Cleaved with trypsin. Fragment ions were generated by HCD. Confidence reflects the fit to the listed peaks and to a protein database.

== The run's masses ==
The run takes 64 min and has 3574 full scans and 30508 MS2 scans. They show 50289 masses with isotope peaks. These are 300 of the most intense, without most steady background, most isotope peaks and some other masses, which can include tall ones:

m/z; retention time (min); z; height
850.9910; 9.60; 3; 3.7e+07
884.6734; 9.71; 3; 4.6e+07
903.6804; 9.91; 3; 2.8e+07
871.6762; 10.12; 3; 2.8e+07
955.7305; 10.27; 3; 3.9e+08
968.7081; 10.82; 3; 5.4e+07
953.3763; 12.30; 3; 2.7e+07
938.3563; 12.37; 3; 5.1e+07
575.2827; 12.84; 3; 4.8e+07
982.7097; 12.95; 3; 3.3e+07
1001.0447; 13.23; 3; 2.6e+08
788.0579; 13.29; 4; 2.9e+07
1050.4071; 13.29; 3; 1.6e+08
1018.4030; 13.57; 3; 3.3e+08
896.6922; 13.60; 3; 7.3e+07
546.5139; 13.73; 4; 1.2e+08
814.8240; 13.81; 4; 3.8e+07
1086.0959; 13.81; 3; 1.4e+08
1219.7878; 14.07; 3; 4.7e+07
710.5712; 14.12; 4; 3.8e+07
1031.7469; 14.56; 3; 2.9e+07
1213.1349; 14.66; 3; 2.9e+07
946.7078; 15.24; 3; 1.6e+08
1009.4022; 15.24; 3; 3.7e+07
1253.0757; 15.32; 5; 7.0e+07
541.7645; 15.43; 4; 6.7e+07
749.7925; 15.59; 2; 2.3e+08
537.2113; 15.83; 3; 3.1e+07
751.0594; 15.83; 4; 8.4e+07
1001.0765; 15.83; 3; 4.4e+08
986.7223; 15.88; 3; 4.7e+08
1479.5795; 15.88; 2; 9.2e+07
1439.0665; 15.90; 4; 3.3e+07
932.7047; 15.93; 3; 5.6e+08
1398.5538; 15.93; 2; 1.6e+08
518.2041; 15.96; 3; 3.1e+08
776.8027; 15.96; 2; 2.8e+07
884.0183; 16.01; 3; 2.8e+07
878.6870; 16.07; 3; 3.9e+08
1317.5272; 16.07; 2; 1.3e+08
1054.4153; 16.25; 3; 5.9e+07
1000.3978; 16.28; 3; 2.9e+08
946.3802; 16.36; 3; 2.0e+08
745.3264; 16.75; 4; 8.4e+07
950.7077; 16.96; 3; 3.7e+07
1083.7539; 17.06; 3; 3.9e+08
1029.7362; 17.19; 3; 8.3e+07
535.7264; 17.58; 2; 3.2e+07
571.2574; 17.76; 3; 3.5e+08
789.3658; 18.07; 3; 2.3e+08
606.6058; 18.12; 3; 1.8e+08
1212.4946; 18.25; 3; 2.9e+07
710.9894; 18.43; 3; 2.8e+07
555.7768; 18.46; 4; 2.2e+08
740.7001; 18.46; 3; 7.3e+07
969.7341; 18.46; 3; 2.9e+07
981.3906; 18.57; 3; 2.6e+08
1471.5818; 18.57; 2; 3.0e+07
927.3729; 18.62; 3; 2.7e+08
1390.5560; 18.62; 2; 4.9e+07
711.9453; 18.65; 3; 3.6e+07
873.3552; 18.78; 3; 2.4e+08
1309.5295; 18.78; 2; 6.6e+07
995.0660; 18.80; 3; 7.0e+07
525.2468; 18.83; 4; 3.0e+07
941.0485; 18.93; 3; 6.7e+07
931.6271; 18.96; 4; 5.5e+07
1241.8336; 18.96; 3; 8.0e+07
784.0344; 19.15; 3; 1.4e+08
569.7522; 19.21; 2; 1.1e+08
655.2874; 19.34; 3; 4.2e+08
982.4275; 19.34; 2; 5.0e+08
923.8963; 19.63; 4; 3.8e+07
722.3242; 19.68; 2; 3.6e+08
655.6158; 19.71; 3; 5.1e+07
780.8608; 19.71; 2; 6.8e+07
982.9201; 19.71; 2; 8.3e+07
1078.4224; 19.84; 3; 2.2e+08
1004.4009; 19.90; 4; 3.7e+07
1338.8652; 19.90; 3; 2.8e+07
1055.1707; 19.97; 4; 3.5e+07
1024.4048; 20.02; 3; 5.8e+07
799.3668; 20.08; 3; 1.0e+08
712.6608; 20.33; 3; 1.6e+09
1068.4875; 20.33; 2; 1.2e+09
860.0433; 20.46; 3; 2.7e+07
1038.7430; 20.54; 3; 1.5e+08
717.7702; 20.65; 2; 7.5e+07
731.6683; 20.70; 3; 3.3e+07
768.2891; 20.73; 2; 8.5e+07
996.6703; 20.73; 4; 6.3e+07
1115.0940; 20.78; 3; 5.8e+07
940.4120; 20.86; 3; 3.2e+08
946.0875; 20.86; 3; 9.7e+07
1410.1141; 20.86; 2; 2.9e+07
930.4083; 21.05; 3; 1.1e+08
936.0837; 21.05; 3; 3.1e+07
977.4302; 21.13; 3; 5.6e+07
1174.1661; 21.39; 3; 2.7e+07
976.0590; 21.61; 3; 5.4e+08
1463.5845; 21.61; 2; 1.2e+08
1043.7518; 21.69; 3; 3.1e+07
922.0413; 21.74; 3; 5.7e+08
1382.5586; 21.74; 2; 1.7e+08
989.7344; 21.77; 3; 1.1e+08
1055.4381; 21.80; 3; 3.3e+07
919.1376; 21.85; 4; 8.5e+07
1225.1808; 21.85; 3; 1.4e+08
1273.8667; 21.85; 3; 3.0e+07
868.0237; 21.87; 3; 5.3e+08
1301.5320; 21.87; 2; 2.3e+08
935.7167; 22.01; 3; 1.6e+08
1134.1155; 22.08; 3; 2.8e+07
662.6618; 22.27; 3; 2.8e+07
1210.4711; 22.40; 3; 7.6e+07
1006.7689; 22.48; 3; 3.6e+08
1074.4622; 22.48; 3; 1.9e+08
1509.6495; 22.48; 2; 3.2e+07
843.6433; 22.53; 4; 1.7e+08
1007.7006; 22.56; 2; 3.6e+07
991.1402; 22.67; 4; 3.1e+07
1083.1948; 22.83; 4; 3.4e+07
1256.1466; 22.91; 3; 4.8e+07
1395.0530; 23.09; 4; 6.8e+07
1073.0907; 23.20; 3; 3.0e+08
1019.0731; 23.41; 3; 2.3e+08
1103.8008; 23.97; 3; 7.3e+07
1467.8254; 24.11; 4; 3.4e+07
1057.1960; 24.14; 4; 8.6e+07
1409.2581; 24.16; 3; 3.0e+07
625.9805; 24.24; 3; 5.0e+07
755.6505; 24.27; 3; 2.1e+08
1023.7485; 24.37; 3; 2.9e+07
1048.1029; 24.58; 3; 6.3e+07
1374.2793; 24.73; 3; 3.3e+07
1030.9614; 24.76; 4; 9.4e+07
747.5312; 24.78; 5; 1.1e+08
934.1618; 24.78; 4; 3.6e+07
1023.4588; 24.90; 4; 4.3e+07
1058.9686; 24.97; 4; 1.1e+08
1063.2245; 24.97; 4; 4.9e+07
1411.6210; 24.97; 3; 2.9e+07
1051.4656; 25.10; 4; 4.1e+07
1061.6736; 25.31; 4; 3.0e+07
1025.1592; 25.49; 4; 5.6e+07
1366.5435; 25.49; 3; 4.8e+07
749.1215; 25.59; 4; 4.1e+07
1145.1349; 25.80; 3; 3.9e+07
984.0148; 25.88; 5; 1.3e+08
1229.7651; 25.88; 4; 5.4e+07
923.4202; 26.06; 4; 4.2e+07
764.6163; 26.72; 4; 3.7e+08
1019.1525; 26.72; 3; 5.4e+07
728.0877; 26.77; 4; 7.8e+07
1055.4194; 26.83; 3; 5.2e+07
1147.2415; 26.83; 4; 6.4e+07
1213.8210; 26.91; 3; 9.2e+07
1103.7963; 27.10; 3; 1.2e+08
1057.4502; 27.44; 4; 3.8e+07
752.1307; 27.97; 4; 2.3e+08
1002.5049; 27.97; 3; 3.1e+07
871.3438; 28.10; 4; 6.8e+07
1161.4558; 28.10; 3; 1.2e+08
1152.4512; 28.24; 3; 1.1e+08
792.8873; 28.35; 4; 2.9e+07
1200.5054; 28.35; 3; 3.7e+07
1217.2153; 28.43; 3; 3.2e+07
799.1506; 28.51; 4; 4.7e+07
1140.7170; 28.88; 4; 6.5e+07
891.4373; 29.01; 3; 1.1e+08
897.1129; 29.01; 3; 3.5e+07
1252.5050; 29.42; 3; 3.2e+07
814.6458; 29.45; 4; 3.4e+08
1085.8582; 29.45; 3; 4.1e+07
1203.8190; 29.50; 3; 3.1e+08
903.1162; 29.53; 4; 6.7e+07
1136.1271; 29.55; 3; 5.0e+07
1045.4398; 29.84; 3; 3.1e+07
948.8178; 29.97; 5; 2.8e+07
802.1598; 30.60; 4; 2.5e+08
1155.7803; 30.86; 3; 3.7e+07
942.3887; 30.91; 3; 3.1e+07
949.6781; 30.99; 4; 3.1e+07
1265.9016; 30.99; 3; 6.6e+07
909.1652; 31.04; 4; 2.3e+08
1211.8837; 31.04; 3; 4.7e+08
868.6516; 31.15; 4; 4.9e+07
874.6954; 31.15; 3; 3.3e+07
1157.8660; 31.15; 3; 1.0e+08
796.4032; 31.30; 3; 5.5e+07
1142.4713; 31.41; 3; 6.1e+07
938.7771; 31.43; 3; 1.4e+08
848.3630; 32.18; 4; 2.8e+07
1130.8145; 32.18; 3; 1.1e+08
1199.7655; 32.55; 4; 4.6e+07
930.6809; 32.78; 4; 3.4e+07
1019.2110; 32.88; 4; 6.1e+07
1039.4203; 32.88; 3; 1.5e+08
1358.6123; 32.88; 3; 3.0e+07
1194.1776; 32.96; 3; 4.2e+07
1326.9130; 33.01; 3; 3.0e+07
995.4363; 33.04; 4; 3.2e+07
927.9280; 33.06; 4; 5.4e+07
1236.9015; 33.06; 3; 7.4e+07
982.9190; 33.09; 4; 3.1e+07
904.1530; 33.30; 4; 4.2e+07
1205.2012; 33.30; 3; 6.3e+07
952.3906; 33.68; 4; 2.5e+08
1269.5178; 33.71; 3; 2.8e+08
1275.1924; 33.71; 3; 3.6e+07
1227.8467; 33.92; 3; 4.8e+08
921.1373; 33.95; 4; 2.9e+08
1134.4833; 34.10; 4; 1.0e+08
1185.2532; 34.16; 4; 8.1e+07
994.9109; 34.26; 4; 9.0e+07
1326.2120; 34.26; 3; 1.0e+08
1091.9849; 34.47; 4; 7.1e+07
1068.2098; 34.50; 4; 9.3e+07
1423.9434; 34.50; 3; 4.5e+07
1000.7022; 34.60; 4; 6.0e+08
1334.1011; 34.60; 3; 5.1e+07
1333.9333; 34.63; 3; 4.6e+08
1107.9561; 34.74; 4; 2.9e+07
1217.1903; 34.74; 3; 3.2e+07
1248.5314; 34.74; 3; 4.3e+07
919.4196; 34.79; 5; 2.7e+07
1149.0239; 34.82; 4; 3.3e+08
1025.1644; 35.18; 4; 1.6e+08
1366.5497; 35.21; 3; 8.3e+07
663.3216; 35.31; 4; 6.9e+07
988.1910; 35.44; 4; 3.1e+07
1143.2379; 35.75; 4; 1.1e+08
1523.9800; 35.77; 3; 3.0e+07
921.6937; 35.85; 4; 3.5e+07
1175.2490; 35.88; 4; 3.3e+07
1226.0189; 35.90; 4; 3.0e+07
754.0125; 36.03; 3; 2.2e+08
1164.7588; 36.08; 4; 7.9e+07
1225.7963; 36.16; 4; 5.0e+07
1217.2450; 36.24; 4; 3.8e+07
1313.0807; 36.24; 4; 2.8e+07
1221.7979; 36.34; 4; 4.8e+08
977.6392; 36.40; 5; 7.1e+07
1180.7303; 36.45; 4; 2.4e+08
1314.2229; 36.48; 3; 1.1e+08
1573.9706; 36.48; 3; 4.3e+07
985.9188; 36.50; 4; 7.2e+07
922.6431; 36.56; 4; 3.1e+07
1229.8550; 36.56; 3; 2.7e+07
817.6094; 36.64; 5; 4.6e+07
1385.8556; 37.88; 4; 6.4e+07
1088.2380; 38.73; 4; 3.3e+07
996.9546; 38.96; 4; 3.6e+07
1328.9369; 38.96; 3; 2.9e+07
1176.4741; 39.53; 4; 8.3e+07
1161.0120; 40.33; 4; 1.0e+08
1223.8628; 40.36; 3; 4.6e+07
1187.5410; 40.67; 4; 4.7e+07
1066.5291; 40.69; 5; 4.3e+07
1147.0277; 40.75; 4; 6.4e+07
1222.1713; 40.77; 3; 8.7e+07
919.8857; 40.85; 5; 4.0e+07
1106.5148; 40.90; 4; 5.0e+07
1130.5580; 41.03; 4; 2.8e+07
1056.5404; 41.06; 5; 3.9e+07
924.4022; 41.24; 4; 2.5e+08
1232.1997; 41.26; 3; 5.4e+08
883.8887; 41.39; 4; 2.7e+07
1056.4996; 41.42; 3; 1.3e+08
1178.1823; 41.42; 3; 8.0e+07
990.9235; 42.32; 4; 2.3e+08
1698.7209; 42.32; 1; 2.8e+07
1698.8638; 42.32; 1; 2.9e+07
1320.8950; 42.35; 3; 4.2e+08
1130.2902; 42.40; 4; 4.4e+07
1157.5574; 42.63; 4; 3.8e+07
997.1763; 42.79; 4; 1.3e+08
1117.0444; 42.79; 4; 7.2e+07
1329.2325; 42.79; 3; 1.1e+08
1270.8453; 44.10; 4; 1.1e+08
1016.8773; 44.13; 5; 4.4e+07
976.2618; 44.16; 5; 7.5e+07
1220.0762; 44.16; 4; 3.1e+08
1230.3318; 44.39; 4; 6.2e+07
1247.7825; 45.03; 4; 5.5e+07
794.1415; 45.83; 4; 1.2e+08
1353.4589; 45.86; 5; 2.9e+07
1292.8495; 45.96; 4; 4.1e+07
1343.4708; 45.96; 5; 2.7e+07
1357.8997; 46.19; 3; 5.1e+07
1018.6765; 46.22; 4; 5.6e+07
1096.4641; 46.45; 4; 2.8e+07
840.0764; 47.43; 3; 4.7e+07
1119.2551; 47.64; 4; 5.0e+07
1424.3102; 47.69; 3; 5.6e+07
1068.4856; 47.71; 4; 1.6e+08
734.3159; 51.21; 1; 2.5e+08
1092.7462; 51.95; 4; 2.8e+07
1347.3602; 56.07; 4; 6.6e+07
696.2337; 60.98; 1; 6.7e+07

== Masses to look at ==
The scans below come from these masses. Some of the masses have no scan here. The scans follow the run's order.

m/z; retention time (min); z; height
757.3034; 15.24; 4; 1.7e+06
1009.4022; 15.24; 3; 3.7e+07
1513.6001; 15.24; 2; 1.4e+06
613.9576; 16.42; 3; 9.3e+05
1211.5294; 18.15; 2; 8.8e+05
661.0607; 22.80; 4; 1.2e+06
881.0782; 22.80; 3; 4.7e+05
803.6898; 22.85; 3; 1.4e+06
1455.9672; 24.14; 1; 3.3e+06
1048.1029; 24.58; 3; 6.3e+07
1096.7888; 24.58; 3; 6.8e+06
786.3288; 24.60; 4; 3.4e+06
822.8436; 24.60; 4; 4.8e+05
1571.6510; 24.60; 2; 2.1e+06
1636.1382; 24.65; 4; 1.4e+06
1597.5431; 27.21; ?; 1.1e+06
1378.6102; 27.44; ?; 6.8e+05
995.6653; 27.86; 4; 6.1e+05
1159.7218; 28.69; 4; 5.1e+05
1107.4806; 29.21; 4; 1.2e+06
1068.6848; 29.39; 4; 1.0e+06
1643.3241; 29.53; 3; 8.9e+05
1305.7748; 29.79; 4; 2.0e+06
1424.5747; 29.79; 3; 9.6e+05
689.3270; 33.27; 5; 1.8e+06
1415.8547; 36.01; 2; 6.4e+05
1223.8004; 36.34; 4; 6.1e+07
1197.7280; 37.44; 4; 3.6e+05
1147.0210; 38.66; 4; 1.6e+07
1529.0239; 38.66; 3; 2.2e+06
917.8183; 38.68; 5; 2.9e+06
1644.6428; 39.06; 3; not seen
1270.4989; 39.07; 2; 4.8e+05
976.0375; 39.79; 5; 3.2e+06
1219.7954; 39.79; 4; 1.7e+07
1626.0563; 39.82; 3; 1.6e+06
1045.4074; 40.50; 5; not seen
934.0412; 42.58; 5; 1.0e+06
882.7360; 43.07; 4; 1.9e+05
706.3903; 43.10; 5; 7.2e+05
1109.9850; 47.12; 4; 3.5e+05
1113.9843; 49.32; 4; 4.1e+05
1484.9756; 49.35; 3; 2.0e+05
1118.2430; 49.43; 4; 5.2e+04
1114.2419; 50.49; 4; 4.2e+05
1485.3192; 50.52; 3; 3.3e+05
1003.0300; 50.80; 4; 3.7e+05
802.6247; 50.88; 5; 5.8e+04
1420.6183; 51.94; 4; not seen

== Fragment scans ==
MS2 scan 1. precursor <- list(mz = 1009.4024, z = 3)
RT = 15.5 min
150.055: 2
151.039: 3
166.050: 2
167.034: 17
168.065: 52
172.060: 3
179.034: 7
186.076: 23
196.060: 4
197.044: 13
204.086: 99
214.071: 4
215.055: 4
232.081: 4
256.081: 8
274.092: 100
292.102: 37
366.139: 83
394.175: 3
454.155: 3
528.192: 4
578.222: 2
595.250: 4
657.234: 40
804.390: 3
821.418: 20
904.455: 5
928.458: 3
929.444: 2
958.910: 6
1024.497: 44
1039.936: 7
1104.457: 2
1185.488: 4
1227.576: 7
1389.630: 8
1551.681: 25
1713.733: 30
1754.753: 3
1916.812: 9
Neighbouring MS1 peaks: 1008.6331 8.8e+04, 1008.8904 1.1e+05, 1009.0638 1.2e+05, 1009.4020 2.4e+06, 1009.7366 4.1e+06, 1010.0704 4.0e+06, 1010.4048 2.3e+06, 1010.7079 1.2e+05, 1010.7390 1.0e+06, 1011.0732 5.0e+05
Sequence: LISN(+2204.77)C(+57.02)SK (prob. 90%)
Ion assignments:
ion	m/z
ox HexNAc-2H2O	168.07
ox HexNAc-H2O	186.08
ox HexNAc	204.09
ox NeuAc-H2O	274.09
ox NeuAc	292.10
ox HexHexNAc	366.14
y3	394.18
ox Hex2HexNAc	528.19
y5-NH3	578.22
y5	595.25
ox HexHexNAcNeuAc	657.23
Y0	821.42
Y1	1024.50
Y2	1227.58
Y3	1389.63
Y4	1551.68
Y5	1713.73

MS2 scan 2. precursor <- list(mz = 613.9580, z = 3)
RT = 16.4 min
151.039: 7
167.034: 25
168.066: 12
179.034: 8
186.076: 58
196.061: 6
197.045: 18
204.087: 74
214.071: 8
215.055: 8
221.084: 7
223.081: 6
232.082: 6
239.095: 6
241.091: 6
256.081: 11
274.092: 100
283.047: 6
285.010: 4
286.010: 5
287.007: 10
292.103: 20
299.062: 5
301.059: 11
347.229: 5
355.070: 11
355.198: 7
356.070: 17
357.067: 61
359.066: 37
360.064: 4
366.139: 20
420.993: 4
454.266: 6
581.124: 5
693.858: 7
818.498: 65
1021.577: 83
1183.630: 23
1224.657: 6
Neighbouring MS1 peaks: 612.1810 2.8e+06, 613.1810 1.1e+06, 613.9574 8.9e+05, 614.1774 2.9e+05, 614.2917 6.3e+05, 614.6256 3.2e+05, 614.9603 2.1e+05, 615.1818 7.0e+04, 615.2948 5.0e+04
Sequence: none found

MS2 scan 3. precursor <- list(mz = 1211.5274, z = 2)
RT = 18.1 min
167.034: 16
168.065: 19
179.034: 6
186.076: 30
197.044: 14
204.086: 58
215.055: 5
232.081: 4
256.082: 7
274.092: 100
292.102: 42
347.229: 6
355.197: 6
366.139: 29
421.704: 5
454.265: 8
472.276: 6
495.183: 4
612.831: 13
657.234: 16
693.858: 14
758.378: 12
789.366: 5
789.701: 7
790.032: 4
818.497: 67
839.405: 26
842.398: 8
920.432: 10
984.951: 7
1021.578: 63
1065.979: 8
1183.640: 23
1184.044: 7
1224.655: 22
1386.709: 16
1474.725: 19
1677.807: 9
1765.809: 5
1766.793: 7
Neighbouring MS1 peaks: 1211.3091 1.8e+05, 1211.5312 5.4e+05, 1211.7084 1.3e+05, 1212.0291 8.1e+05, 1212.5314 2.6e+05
Sequence: unknown

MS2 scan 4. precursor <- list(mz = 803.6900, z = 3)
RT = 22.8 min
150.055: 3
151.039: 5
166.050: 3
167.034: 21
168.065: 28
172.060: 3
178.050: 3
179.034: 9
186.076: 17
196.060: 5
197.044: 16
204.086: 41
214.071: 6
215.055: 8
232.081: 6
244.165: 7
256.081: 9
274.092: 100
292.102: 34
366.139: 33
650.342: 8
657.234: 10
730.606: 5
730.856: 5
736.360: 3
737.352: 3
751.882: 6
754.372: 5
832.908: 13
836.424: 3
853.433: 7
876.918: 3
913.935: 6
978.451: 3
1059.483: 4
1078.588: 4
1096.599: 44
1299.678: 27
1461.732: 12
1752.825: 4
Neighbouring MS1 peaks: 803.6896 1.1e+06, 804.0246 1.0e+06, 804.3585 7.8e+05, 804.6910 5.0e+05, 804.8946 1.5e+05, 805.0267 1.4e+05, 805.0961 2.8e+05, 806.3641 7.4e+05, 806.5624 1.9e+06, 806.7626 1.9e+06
Sequence: unassigned

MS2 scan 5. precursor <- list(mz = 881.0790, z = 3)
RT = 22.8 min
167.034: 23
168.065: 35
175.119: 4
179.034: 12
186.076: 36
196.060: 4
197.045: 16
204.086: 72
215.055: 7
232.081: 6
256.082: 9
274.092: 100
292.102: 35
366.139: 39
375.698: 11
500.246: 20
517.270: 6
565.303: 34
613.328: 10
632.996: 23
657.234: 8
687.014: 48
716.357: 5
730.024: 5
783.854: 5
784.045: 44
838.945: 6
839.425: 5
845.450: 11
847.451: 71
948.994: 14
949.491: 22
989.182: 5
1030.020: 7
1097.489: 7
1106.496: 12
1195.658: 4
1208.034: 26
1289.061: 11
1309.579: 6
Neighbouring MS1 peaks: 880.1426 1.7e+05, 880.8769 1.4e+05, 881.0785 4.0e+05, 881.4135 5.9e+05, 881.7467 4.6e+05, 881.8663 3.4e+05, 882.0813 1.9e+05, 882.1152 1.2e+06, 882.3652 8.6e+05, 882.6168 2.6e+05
Sequence: RVEDLHVGATVAPSSR + O-linked sugar of composition HexNAc1Hex1NeuAc2 (+947.323 Da) (site open) (prob. 90%)
Ion assignments:
ion	m/z
ox HexNAc-2H2O	168.07
y1	175.12
ox HexNAc-H2O	186.08
ox HexNAc	204.09
ox NeuAc-H2O	274.09
ox NeuAc	292.10
ox HexHexNAc	366.14
b6²⁺	375.70
b4	500.25
y5	517.27
Y0³⁺	565.30
b5	613.33
Y1³⁺	633.00
ox HexHexNAcNeuAc	657.23
y9	845.45
Y0²⁺	847.45
Y1²⁺	948.99
Y1²⁺ 13C	949.49

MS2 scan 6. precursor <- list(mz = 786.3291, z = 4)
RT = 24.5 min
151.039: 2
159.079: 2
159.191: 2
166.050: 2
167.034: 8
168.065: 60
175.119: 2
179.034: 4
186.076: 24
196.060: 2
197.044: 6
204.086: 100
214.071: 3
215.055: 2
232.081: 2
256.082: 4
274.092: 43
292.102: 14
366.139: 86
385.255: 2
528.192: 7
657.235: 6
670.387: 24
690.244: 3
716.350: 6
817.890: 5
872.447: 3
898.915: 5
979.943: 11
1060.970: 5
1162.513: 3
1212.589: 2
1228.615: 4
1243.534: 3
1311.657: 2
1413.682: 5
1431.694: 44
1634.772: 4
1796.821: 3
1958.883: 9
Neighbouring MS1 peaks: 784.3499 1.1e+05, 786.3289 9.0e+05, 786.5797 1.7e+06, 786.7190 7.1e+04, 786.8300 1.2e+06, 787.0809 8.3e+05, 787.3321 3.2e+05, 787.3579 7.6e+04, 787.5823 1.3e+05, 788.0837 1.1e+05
Sequence: EN(+1913.68)ISDPTSPLR (prob. 90%)
Ion assignments:
ion	m/z
ox HexNAc-2H2O	168.07
y1	175.12
ox HexNAc-H2O	186.08
ox HexNAc	204.09
ox NeuAc-H2O	274.09
ox NeuAc	292.10
ox HexHexNAc	366.14
y3	385.26
ox Hex2HexNAc	528.19
ox HexHexNAcNeuAc	657.24
y6	670.39
Y1²⁺	716.35
Y2²⁺	817.89
y8	872.45
Y3²⁺	898.92
Y4²⁺	979.94
Y5²⁺	1060.97
Y0	1228.62
Y1	1431.69
Y2	1634.77
Y3	1796.82
Y4	1958.88

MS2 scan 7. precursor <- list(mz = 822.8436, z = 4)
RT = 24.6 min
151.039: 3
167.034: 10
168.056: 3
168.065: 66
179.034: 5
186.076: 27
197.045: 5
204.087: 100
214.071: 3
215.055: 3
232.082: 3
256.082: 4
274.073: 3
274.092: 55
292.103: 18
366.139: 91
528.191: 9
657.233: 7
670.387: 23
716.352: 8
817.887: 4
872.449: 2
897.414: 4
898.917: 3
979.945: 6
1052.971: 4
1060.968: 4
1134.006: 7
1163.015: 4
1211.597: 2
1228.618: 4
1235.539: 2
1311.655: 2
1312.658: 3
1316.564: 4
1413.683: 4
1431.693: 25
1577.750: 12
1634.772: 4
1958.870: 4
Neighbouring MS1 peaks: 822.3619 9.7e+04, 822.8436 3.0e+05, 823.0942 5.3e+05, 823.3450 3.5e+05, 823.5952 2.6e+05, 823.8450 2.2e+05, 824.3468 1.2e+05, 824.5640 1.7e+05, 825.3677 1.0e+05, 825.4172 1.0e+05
Sequence: EN(+2059.73)ISDPTSPLR (prob. 90%)
Ion assignments:
ion	m/z
ox HexNAc-2H2O	168.07
ox HexNAc-H2O	186.08
ox HexNAc	204.09
ox NeuAc-H2O	274.09
ox NeuAc	292.10
ox HexHexNAc	366.14
ox Hex2HexNAc	528.19
ox HexHexNAcNeuAc	657.23
y6	670.39
Y1²⁺	716.35
Y2²⁺	817.89
y8	872.45
Y3²⁺	898.92
Y4²⁺	979.95
Y5²⁺	1060.97
Y0	1228.62
Y1	1431.69
Y1+Fuc	1577.75
Y2	1634.77
Y4	1958.87

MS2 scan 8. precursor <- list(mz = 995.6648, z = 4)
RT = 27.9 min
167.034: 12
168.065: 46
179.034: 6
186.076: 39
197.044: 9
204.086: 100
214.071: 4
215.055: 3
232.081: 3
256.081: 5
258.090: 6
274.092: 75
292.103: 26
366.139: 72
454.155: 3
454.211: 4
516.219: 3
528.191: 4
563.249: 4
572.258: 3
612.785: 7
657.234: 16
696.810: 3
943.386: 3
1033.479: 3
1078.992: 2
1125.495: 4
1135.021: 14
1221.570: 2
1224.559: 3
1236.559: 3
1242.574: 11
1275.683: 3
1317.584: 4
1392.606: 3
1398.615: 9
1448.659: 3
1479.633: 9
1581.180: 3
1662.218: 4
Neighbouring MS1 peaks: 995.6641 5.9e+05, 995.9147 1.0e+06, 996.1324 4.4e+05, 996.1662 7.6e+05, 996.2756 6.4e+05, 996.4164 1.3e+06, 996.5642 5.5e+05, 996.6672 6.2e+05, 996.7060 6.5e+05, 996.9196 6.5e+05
Sequence: no peptide assigned

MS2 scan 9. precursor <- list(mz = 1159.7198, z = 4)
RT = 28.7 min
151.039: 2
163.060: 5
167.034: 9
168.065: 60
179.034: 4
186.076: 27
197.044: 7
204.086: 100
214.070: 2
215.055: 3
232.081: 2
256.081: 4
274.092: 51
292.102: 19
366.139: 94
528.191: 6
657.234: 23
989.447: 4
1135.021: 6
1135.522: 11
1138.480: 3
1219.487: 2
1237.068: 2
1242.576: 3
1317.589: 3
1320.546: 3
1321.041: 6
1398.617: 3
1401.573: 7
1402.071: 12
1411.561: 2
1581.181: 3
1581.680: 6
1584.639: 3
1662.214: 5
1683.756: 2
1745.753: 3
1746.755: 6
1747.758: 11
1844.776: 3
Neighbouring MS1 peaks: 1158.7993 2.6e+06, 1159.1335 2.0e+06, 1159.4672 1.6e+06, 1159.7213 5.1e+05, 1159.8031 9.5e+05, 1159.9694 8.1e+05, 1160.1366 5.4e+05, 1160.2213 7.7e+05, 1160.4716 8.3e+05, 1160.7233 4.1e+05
Sequence: unassigned

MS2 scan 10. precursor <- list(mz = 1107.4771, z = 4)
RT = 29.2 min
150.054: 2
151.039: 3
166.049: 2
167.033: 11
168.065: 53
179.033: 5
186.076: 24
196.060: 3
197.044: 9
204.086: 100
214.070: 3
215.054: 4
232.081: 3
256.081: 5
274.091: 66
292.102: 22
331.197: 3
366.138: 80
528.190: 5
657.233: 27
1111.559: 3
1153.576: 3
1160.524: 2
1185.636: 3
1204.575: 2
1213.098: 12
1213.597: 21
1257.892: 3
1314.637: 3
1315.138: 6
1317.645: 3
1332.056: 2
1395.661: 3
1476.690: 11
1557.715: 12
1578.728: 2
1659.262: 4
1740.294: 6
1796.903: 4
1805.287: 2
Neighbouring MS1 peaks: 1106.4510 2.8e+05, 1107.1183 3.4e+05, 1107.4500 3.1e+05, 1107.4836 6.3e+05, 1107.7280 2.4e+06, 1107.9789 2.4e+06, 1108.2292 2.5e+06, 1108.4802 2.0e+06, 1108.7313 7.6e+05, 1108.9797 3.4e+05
Sequence: no reliable match

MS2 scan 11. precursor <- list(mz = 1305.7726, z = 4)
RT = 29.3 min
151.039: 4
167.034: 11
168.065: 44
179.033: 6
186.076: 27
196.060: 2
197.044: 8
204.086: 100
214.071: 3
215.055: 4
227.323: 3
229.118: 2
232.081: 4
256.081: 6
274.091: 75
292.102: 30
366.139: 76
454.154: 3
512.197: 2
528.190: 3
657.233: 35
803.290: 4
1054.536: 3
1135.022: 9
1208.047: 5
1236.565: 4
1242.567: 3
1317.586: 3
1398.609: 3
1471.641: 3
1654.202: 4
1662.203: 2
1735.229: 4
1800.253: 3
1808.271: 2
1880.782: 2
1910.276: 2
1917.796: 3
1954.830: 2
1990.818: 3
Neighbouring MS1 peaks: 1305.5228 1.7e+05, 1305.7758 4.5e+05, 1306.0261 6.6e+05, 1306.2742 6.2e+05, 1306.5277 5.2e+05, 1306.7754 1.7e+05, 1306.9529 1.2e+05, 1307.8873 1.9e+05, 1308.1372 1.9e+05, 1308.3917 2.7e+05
Sequence: none found

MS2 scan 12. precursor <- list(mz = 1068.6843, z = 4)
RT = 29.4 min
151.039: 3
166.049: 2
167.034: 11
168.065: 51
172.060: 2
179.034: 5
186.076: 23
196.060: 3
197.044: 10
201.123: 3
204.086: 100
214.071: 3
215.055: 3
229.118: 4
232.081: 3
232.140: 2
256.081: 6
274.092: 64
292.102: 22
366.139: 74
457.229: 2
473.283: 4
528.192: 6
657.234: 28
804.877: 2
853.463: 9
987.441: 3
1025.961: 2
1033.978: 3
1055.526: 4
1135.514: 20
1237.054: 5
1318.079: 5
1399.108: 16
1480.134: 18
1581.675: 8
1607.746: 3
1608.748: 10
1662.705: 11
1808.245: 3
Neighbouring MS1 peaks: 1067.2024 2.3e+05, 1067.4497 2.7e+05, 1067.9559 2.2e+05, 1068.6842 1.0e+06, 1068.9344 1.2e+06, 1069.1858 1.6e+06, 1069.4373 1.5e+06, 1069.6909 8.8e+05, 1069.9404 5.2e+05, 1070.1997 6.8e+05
Sequence: none found

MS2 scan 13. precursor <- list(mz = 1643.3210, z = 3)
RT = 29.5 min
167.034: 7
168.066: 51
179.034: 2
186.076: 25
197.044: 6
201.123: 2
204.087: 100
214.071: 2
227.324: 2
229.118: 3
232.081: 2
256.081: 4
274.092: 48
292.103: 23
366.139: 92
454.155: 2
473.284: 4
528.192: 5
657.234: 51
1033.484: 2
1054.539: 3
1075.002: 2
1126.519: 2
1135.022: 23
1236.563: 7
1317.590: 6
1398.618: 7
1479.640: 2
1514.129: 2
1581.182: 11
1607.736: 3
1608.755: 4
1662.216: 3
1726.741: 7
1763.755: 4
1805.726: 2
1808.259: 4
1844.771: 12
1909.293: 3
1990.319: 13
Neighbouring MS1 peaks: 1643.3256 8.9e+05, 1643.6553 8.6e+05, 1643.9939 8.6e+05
Sequence: not identified

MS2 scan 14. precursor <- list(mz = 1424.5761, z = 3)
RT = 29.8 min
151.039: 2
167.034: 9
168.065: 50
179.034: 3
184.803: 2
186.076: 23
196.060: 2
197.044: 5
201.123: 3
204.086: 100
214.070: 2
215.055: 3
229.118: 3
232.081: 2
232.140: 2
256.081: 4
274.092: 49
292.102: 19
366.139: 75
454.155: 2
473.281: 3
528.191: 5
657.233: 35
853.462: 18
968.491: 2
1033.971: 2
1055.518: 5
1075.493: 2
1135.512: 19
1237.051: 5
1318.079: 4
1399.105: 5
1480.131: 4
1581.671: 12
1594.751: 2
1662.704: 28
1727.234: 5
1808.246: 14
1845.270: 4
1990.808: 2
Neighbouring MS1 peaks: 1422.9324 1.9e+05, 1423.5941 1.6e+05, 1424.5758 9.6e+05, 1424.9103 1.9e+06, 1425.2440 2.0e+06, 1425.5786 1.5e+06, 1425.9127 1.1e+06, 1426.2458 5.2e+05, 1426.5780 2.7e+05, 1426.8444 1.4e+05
Sequence: not identified

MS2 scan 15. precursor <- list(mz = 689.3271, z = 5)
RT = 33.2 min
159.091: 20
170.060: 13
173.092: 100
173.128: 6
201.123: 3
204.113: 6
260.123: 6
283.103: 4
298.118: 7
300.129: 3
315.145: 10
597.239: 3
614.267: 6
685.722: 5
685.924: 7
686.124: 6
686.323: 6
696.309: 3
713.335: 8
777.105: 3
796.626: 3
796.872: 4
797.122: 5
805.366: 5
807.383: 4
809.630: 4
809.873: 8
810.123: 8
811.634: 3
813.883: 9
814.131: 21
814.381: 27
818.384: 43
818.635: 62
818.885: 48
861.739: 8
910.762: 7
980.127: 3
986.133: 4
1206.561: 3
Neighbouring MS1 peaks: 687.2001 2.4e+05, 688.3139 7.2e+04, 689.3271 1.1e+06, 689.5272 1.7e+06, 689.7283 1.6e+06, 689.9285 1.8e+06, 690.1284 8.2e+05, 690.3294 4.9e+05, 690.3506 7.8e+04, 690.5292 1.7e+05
Sequence: WQQGNVFSC(+57.02)SVMHEALHNHYTQKSLSLSPG (prob. 60%)
Ion assignments:
ion	m/z
imm. W	159.09
y2	173.09
y3	260.12
b2-NH3	298.12
int. QGN	300.13
b2	315.15
b5-NH3	597.24
b5	614.27
precursor-H2O⁵⁺	685.72
precursor-NH3⁵⁺	685.92
precursor-NH3⁵⁺ 13C	686.12
precursor-NH3⁵⁺ 13C2	686.32
b6-NH3	696.31
b6	713.34
y23³⁺	861.74
y24³⁺	910.76

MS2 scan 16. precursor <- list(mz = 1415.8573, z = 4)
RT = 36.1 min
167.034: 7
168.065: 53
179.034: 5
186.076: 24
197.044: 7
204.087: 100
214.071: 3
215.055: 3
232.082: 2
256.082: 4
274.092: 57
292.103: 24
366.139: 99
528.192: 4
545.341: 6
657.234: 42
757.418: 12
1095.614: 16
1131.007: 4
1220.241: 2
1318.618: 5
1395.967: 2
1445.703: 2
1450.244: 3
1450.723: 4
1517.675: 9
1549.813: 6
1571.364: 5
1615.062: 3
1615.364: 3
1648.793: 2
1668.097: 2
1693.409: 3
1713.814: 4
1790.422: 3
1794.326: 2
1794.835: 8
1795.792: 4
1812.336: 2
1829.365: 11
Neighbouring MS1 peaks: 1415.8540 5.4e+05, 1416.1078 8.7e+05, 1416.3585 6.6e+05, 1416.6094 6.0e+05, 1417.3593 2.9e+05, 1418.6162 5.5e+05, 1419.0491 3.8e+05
Sequence: unknown

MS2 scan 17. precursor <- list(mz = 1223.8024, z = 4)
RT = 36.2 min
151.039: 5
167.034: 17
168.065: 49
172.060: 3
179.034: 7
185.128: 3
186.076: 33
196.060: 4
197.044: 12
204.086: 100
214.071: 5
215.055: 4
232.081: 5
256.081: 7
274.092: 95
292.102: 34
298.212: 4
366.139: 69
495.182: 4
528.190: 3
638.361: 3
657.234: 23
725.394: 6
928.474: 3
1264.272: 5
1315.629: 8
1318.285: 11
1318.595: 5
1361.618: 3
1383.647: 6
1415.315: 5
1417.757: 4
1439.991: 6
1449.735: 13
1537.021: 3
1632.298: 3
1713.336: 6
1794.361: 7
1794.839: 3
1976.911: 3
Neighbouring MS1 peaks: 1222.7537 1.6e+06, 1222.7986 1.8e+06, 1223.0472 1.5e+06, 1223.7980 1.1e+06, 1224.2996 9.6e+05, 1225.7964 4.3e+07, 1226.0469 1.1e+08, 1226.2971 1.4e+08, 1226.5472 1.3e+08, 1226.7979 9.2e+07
Sequence: none found

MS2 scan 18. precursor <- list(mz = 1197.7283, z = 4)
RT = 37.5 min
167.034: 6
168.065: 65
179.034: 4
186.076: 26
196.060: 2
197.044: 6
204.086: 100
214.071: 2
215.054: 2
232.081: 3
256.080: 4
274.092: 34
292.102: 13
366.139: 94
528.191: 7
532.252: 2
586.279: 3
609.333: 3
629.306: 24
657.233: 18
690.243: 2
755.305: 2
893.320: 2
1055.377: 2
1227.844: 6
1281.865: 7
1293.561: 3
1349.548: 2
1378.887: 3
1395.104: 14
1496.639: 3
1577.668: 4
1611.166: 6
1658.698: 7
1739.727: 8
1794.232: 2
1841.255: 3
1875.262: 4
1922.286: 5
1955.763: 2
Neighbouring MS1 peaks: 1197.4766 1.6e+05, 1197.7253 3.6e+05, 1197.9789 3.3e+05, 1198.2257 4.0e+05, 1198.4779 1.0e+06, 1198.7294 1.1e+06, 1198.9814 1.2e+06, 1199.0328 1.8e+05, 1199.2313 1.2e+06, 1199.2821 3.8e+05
Sequence: unassigned

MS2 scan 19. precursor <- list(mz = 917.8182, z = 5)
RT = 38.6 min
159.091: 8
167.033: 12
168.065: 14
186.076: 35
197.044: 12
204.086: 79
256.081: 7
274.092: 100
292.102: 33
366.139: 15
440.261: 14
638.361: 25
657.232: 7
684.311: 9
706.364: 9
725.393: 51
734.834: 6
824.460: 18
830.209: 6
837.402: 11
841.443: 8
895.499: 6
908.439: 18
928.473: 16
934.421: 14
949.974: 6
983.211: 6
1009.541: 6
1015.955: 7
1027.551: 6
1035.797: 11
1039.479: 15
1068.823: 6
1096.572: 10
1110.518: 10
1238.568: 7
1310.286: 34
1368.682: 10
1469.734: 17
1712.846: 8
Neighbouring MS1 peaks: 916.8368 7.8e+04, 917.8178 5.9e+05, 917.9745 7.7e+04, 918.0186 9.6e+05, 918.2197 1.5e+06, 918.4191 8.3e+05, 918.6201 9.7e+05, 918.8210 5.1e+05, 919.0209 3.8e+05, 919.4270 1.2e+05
Sequence: GVAHNNLMAMAQETGDNLYWGSVTGSQSNAVSPTPAPR, carrying O-linked sugar of composition HexNAc1Hex1NeuAc1 (+656.228 Da) at an undetermined site (prob. 90%)
Ion assignments:
ion	m/z
imm. W	159.09
ox HexNAc-2H2O	168.07
ox HexNAc-H2O	186.08
ox HexNAc	204.09
ox NeuAc-H2O	274.09
ox NeuAc	292.10
ox HexHexNAc	366.14
y4	440.26
y6	638.36
ox HexHexNAcNeuAc	657.23
b13²⁺	684.31
b7	706.36
y7	725.39
b14²⁺	734.83
y8	824.46
b8	837.40
y9	895.50
b9	908.44
b18²⁺	934.42
y19²⁺	949.97
y10	1009.54
b19²⁺	1015.96
b10	1039.48
y11	1096.57
b11	1110.52
b12	1238.57
Y0³⁺	1310.29
y14	1368.68
y15	1469.73
y18	1712.85

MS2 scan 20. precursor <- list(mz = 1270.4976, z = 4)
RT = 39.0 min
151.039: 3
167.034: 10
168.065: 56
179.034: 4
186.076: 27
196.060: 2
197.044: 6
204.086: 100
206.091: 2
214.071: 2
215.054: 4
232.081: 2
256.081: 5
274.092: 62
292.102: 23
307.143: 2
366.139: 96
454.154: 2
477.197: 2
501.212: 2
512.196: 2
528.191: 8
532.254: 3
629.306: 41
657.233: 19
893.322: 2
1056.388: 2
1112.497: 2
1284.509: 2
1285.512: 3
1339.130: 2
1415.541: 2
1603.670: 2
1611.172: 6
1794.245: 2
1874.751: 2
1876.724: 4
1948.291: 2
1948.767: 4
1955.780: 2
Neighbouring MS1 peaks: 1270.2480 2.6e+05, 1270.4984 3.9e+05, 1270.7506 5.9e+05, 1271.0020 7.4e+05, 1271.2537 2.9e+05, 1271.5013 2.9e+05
Sequence: SPYEMFGDEEVMC(+57.02)LNGN(+2059.73)WTEPPQC(+57.02)K as its M+1 isotope (prob. 90%)
Ion assignments:
ion	m/z
ox HexNAc-2H2O	168.07
ox HexNAc-H2O	186.08
ox HexNAc	204.09
ox NeuAc-H2O	274.09
ox NeuAc	292.10
y2	307.14
ox HexHexNAc	366.14
b4	477.20
ox HexHexNAcFuc	512.20
ox Hex2HexNAc	528.19
y4	532.25
y5	629.31
ox HexHexNAcNeuAc	657.23
b9	1056.39
b11	1284.51
b11 13C	1285.51
b12	1415.54
Y1²⁺	1611.17
Y4²⁺	1874.75
b17-H2O	1955.78

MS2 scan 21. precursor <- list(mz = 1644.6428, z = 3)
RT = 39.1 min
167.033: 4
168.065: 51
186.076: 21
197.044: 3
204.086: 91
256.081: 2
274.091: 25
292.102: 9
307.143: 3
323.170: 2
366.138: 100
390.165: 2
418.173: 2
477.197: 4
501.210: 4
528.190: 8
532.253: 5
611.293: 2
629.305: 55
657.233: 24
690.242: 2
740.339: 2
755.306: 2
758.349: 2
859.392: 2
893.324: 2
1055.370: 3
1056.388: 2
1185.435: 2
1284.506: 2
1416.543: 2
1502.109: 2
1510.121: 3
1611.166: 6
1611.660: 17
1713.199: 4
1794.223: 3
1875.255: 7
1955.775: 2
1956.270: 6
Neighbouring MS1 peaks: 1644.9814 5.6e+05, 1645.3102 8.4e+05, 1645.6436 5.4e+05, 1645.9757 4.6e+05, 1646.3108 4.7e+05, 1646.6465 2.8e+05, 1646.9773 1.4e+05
Sequence: none found

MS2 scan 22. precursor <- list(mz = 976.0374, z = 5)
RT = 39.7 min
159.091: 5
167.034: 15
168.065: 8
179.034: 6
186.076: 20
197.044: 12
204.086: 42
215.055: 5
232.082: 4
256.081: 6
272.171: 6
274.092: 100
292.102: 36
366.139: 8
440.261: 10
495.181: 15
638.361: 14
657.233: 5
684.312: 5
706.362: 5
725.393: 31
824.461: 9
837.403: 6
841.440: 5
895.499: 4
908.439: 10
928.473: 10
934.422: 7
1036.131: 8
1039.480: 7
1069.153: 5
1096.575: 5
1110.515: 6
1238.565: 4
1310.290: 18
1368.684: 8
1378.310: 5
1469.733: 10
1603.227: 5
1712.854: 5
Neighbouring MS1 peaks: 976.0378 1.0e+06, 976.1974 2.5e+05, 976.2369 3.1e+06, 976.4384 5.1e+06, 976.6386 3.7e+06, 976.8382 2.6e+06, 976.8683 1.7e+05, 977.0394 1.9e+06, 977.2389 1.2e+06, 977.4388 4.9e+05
Sequence: GVAHNNLMAMAQETGDNLYWGSVTGSQSNAVSPTPAPR with O-linked sugar of composition HexNAc1Hex1NeuAc2 (+947.323 Da); the site is not settled (prob. 90%)
Ion assignments:
ion	m/z
imm. W	159.09
ox HexNAc-2H2O	168.07
ox HexNAc-H2O	186.08
ox HexNAc	204.09
y2	272.17
ox NeuAc-H2O	274.09
ox NeuAc	292.10
ox HexHexNAc	366.14
y4	440.26
y6	638.36
ox HexHexNAcNeuAc	657.23
b13²⁺	684.31
b7	706.36
y7	725.39
y8	824.46
b8	837.40
y9	895.50
b9	908.44
b18²⁺	934.42
b10	1039.48
y11	1096.58
b11	1110.52
b12	1238.57
Y0³⁺	1310.29
y14	1368.68
y15	1469.73
y31-H2O²⁺	1603.23
y18	1712.85

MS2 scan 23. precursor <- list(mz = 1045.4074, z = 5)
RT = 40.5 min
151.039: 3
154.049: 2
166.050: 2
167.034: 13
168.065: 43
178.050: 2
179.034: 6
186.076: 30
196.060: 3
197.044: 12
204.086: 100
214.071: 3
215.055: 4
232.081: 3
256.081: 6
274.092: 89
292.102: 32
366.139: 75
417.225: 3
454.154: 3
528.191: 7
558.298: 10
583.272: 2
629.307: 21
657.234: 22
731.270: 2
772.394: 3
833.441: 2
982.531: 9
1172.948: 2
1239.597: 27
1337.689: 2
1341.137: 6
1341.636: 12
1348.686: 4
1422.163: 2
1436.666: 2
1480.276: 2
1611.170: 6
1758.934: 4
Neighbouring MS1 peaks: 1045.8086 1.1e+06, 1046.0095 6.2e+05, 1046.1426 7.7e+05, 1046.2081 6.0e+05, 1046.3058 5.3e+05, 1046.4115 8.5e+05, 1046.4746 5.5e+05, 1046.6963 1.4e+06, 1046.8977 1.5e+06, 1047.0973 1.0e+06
Sequence: not identified

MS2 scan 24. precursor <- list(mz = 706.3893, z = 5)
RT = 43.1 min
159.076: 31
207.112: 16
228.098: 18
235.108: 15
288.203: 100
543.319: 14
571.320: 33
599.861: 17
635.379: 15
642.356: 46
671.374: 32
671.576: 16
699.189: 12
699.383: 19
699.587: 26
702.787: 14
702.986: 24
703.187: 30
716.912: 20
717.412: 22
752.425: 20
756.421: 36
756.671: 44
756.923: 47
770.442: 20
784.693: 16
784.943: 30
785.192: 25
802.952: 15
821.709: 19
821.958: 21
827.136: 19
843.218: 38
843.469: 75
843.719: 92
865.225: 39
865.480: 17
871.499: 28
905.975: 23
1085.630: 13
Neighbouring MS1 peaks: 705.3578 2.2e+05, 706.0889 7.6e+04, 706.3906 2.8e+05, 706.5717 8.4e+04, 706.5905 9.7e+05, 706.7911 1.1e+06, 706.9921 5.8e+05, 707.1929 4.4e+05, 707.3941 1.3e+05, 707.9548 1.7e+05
Sequence: ASSFLGEKASAGLLGAHAAAITAYALTLTKAPADLR (prob. 90%)
Ion assignments:
ion	m/z
b2	159.08
int. SF-CO	207.11
b3-H2O	228.10
int. SF	235.11
y2	288.20
y10²⁺	543.32
y5	571.32
y11²⁺	599.86
y12²⁺	635.38
y6	642.36
precursor-H2O⁵⁺	702.79
precursor-NH3⁵⁺	702.99
precursor-NH3⁵⁺ 13C	703.19
y13²⁺	716.91
y13²⁺ 13C	717.41
y14²⁺	752.43
y15²⁺	802.95
y25³⁺	827.14
y8	871.50
b20²⁺	905.98
y10	1085.63

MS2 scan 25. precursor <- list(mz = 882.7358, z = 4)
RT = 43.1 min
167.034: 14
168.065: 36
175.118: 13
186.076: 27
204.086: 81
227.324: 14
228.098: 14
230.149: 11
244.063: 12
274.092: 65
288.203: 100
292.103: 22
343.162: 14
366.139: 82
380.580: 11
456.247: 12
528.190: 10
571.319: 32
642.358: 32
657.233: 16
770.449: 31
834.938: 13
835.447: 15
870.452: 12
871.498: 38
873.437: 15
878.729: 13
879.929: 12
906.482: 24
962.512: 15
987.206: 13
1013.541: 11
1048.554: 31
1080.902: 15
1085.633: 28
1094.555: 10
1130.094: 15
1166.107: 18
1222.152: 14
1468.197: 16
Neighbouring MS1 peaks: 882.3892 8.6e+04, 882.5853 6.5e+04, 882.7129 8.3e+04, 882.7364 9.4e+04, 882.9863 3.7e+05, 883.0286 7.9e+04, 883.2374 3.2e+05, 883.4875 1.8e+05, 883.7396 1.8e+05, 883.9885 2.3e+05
The same neutral mass as scan 24, at another charge and at about the same time. The peaks in common include that scan's y2, y5, y6, y8 and y10.
Sequence: ASSFLGEKASAGLLGAHAAAITAYALTLTKAPADLR (prob. 90%)
Ion assignments:
ion	m/z
y1	175.12
b3-H2O	228.10
int. TK	230.15
y2	288.20
y5	571.32
y6	642.36
y7	770.45
b18²⁺	834.94
b18²⁺ 13C	835.45
b19²⁺	870.45
y8	871.50
b9-H2O	873.44
b21²⁺	962.51
b23²⁺	1048.55
b34³⁺	1080.90
y10	1085.63
b24²⁺	1130.09
b26²⁺	1222.15

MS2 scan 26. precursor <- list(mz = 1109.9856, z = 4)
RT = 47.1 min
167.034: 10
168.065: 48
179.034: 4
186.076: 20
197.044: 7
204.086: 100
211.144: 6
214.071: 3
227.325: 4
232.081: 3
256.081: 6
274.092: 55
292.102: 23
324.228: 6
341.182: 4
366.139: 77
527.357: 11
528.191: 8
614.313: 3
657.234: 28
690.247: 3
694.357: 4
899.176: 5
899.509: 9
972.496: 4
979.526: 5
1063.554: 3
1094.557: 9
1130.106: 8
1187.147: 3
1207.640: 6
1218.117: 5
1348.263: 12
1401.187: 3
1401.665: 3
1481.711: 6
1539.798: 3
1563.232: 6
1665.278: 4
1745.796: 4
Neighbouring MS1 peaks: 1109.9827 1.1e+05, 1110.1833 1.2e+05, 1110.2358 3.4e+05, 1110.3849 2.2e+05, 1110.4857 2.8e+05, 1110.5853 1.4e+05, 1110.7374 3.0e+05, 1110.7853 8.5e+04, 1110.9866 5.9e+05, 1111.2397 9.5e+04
Sequence: AFITN(+2204.77)FSMIIDGMTYPGIIK (prob. 90%)
Ion assignments:
ion	m/z
ox HexNAc-2H2O	168.07
ox HexNAc-H2O	186.08
ox HexNAc	204.09
ox NeuAc-H2O	274.09
ox NeuAc	292.10
ox HexHexNAc	366.14
y5	527.36
ox Hex2HexNAc	528.19
ox HexHexNAcNeuAc	657.23
b6	694.36
y9	979.53
y10	1094.56
y11	1207.64
Y1²⁺	1218.12
Y4²⁺	1481.71

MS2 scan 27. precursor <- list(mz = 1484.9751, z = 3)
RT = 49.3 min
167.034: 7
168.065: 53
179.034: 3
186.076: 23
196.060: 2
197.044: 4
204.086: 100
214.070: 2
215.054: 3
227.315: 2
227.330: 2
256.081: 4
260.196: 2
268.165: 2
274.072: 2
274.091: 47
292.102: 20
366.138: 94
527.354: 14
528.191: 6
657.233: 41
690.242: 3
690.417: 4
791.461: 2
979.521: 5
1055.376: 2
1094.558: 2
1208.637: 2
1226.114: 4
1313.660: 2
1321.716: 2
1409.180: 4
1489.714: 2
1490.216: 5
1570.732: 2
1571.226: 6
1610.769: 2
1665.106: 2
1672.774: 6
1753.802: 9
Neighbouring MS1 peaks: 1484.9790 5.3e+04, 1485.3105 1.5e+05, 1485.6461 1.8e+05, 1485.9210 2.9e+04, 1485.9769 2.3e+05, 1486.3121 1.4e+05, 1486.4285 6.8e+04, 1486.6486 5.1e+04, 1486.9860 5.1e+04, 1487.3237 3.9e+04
Sequence: AFITN(+2204.77)FSM(+15.99)IIDGMTYPGIIK (prob. 90%)
Ion assignments:
ion	m/z
ox HexNAc-2H2O	168.07
ox HexNAc-H2O	186.08
ox HexNAc	204.09
y2	260.20
int. PGI	268.17
ox NeuAc-H2O	274.09
ox NeuAc	292.10
ox HexHexNAc	366.14
y5	527.35
ox Hex2HexNAc	528.19
ox HexHexNAcNeuAc	657.23
y6	690.42
y7	791.46
y9	979.52
y10	1094.56
Y1²⁺	1226.11
Y4²⁺	1489.71
Y4²⁺ 13C	1490.22
Y5²⁺	1570.73
Y5²⁺ 13C	1571.23

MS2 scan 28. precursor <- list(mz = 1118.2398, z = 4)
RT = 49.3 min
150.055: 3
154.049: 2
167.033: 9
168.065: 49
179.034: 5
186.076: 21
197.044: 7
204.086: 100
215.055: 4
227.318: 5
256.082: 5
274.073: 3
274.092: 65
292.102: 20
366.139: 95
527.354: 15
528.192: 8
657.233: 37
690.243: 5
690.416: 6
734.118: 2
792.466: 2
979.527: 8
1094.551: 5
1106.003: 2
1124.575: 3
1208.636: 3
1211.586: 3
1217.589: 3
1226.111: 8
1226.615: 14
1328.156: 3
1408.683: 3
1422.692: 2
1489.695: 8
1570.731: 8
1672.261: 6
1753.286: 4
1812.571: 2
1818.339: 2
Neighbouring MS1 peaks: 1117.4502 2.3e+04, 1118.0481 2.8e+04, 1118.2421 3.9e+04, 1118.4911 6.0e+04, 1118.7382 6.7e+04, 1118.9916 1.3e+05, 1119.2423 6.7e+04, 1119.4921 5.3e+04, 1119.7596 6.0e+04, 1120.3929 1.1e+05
Sequence: AFITNFSM(+15.99)IIDGMTYPGIIK plus an N-glycan near 2222 Da; its composition is open (prob. 90%)
Ion assignments:
ion	m/z
ox HexNAc-2H2O	168.07
ox HexNAc-H2O	186.08
ox HexNAc	204.09
ox NeuAc-H2O	274.09
ox NeuAc	292.10
ox HexHexNAc	366.14
y5	527.35
ox Hex2HexNAc	528.19
ox HexHexNAcNeuAc	657.23
y6	690.42
y9	979.53
y10	1094.55
Y0²⁺	1124.58
Y1²⁺	1226.11
Y1²⁺ 13C	1226.62
Y3²⁺	1408.68
Y4²⁺	1489.70
Y5²⁺	1570.73

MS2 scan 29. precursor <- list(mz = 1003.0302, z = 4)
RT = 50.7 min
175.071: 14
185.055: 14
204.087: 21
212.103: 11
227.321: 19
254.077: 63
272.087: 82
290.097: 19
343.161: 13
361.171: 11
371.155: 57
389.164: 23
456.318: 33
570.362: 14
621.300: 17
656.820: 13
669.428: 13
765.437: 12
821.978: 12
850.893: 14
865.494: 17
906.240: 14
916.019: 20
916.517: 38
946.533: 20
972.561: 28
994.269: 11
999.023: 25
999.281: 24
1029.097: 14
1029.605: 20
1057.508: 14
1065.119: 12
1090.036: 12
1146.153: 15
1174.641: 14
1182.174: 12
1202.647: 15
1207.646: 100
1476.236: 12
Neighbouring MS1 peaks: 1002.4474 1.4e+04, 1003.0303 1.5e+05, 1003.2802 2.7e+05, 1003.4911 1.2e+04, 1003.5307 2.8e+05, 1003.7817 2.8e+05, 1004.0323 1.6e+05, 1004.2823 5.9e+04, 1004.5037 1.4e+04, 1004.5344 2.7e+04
Sequence: DSSVPNTGTARMVETTAYALLTSLNLKDINYVNPVIK (prob. 90%)
Ion assignments:
ion	m/z
a2	175.07
b2-H2O	185.06
int. PN	212.10
b3-H2O	272.09
b3	290.10
int. DIN	343.16
a4	361.17
b4-H2O	371.16
b4	389.16
y4	456.32
y5	570.36
y6	669.43
y13²⁺	765.44
y14²⁺	821.98
b17-H2O²⁺	850.89
y15²⁺	865.49
y16²⁺	916.02
y16²⁺ 13C	916.52
y8	946.53
y17²⁺	972.56
y18²⁺	1029.10
y18²⁺ 13C	1029.61
b21²⁺	1090.04
y20²⁺	1146.15
y10	1174.64
y33³⁺	1207.65

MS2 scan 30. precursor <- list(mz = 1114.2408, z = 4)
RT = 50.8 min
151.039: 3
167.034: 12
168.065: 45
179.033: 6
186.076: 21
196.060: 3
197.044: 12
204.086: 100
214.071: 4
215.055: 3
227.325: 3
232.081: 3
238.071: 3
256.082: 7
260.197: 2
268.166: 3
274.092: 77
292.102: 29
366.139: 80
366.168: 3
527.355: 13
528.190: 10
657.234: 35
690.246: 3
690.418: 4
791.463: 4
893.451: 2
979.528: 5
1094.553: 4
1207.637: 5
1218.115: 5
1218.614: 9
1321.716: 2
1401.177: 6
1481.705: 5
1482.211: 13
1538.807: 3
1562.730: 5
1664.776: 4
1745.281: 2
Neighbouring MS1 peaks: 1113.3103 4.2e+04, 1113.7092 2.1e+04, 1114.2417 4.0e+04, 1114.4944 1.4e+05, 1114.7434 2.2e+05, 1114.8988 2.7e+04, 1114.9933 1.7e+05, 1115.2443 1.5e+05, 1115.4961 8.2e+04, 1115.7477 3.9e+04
Sequence: AFITNFSMIIDGMTYPGIIK with an N-glycan of about 2222 Da, composition not settled (prob. 90%)
Ion assignments:
ion	m/z
ox HexNAc-2H2O	168.07
ox HexNAc-H2O	186.08
ox HexNAc	204.09
y2	260.20
int. PGI	268.17
ox NeuAc-H2O	274.09
ox NeuAc	292.10
ox HexHexNAc	366.14
y5	527.36
ox Hex2HexNAc	528.19
ox HexHexNAcNeuAc	657.23
y6	690.42
y7	791.46
y9	979.53
y10	1094.55
y11	1207.64
Y1²⁺	1218.12
Y1²⁺ 13C	1218.61
Y4²⁺	1481.71
Y4²⁺ 13C	1482.21
y14	1538.81
Y5²⁺	1562.73

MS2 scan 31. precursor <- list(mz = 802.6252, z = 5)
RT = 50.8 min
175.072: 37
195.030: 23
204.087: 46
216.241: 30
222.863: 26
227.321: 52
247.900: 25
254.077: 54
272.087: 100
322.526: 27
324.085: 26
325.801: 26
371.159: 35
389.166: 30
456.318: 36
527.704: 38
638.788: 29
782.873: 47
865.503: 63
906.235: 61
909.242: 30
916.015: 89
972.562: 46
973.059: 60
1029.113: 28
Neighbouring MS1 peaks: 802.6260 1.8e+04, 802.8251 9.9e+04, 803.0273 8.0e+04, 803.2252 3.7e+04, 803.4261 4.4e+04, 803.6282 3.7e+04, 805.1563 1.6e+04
The same neutral mass as scan 29, at another charge and at about the same time. Recurring here: scan 29's b4, y4, y15²⁺, y16²⁺, y17²⁺ and y18²⁺.
Sequence: DSSVPNTGTARMVETTAYALLTSLNLKDINYVNPVIK (prob. 60%)
Ion assignments:
ion	m/z
a2	175.07
b3-H2O	272.09
b4-H2O	371.16
b4	389.17
y4	456.32
y15²⁺	865.50
y16²⁺	916.02
y17²⁺	972.56
y17²⁺ 13C	973.06
y18²⁺	1029.11

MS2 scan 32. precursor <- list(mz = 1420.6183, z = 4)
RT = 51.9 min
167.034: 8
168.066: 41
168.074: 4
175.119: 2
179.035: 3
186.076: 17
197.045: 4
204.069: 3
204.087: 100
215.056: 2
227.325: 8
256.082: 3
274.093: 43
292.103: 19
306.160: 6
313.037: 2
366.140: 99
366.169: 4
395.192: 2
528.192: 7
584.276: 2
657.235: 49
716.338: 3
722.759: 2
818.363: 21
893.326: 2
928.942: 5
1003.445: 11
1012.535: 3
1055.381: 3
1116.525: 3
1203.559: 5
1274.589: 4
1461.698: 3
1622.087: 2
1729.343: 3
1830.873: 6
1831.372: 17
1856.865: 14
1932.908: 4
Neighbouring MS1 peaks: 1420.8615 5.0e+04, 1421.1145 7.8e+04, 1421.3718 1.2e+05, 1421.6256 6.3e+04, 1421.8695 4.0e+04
Sequence: QLDMLDLSNNSLASVPEGLWASLGQPNWDMR with an N-glycan of about 2222 Da, composition not settled (prob. 90%)
Ion assignments:
ion	m/z
ox HexNAc-2H2O	168.07
y1	175.12
ox HexNAc-H2O	186.08
ox HexNAc	204.09
ox NeuAc-H2O	274.09
ox NeuAc	292.10
y2	306.16
ox HexHexNAc	366.14
ox Hex2HexNAc	528.19
b5-NH3	584.28
ox HexHexNAcNeuAc	657.24
y6	818.36
y16²⁺	928.94
y8	1003.45
y9	1116.53
y10	1203.56
y11	1274.59
Y0²⁺	1729.34
Y1²⁺	1830.87
Y1²⁺ 13C	1831.37
y16	1856.87

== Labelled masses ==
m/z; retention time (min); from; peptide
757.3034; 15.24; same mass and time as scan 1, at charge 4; LISN(+2204.77)C(+57.02)SK
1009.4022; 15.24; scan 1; LISN(+2204.77)C(+57.02)SK
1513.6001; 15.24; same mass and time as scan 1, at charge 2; LISN(+2204.77)C(+57.02)SK
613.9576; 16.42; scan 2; unknown
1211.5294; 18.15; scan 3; unknown
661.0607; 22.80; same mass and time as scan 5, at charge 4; RVEDLHVGATVAPSSR with O-linked sugar of composition HexNAc1Hex1NeuAc2 (+947.323 Da) (unlocalised)
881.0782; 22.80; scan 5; RVEDLHVGATVAPSSR + O-linked sugar of composition HexNAc1Hex1NeuAc2 (+947.323 Da) (site open)
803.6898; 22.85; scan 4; unknown
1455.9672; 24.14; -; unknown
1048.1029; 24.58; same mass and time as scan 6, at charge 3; EN(+1913.68)ISDPTSPLR
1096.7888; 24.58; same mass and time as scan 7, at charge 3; EN(+2059.73)ISDPTSPLR
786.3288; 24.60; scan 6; EN(+1913.68)ISDPTSPLR
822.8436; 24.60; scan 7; EN(+2059.73)ISDPTSPLR
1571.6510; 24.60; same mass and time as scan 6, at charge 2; EN(+1913.68)ISDPTSPLR
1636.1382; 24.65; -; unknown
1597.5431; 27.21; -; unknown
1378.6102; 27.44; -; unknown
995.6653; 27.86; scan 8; unknown
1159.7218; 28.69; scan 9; unknown
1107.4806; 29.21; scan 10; unknown
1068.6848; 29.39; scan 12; unknown
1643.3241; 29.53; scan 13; unknown
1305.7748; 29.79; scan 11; unknown
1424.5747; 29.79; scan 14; unknown
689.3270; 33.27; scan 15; WQQGNVFSC(+57.02)SVMHEALHNHYTQKSLSLSPG (uncertain)
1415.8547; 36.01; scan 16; unknown
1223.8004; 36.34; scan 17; unknown
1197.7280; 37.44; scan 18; unknown
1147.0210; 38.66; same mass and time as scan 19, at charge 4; GVAHNNLMAMAQETGDNLYWGSVTGSQSNAVSPTPAPR + O-linked sugar of composition HexNAc1Hex1NeuAc1 (+656.228 Da) (site open)
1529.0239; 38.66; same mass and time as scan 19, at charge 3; GVAHNNLMAMAQETGDNLYWGSVTGSQSNAVSPTPAPR with O-linked sugar of composition HexNAc1Hex1NeuAc1 (+656.228 Da) (unlocalised)
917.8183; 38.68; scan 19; GVAHNNLMAMAQETGDNLYWGSVTGSQSNAVSPTPAPR with O-linked sugar of composition HexNAc1Hex1NeuAc1 (+656.228 Da) (unlocalised)
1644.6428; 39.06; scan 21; unknown
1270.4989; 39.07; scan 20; SPYEMFGDEEVMC(+57.02)LNGN(+2059.73)WTEPPQC(+57.02)K as its M+1 isotope
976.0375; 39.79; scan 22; GVAHNNLMAMAQETGDNLYWGSVTGSQSNAVSPTPAPR with O-linked sugar of composition HexNAc1Hex1NeuAc2 (+947.323 Da); the site is not settled
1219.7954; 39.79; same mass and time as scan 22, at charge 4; GVAHNNLMAMAQETGDNLYWGSVTGSQSNAVSPTPAPR and O-linked sugar of composition HexNAc1Hex1NeuAc2 (+947.323 Da), position not fixed by the fragments
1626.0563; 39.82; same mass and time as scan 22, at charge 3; GVAHNNLMAMAQETGDNLYWGSVTGSQSNAVSPTPAPR with O-linked sugar of composition HexNAc1Hex1NeuAc2 (+947.323 Da) (unlocalised)
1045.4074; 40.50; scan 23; unknown
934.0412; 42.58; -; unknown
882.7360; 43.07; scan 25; ASSFLGEKASAGLLGAHAAAITAYALTLTKAPADLR
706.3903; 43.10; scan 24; ASSFLGEKASAGLLGAHAAAITAYALTLTKAPADLR
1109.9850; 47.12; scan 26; AFITN(+2204.77)FSMIIDGMTYPGIIK
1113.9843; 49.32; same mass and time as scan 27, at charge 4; AFITN(+2204.77)FSM(+15.99)IIDGMTYPGIIK
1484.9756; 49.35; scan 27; AFITN(+2204.77)FSM(+15.99)IIDGMTYPGIIK
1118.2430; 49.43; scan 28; AFITNFSM(+15.99)IIDGMTYPGIIK, glycosylated (about 2222 Da of glycan, composition uncertain)
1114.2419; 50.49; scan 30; AFITNFSMIIDGMTYPGIIK plus an N-glycan near 2222 Da; its composition is open
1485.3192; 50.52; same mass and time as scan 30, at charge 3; AFITNFSMIIDGMTYPGIIK plus an N-glycan near 2222 Da; its composition is open
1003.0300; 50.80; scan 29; DSSVPNTGTARMVETTAYALLTSLNLKDINYVNPVIK
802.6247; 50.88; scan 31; DSSVPNTGTARMVETTAYALLTSLNLKDINYVNPVIK (uncertain)
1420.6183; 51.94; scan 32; QLDMLDLSNNSLASVPEGLWASLGQPNWDMR plus an N-glycan near 2222 Da; its composition is open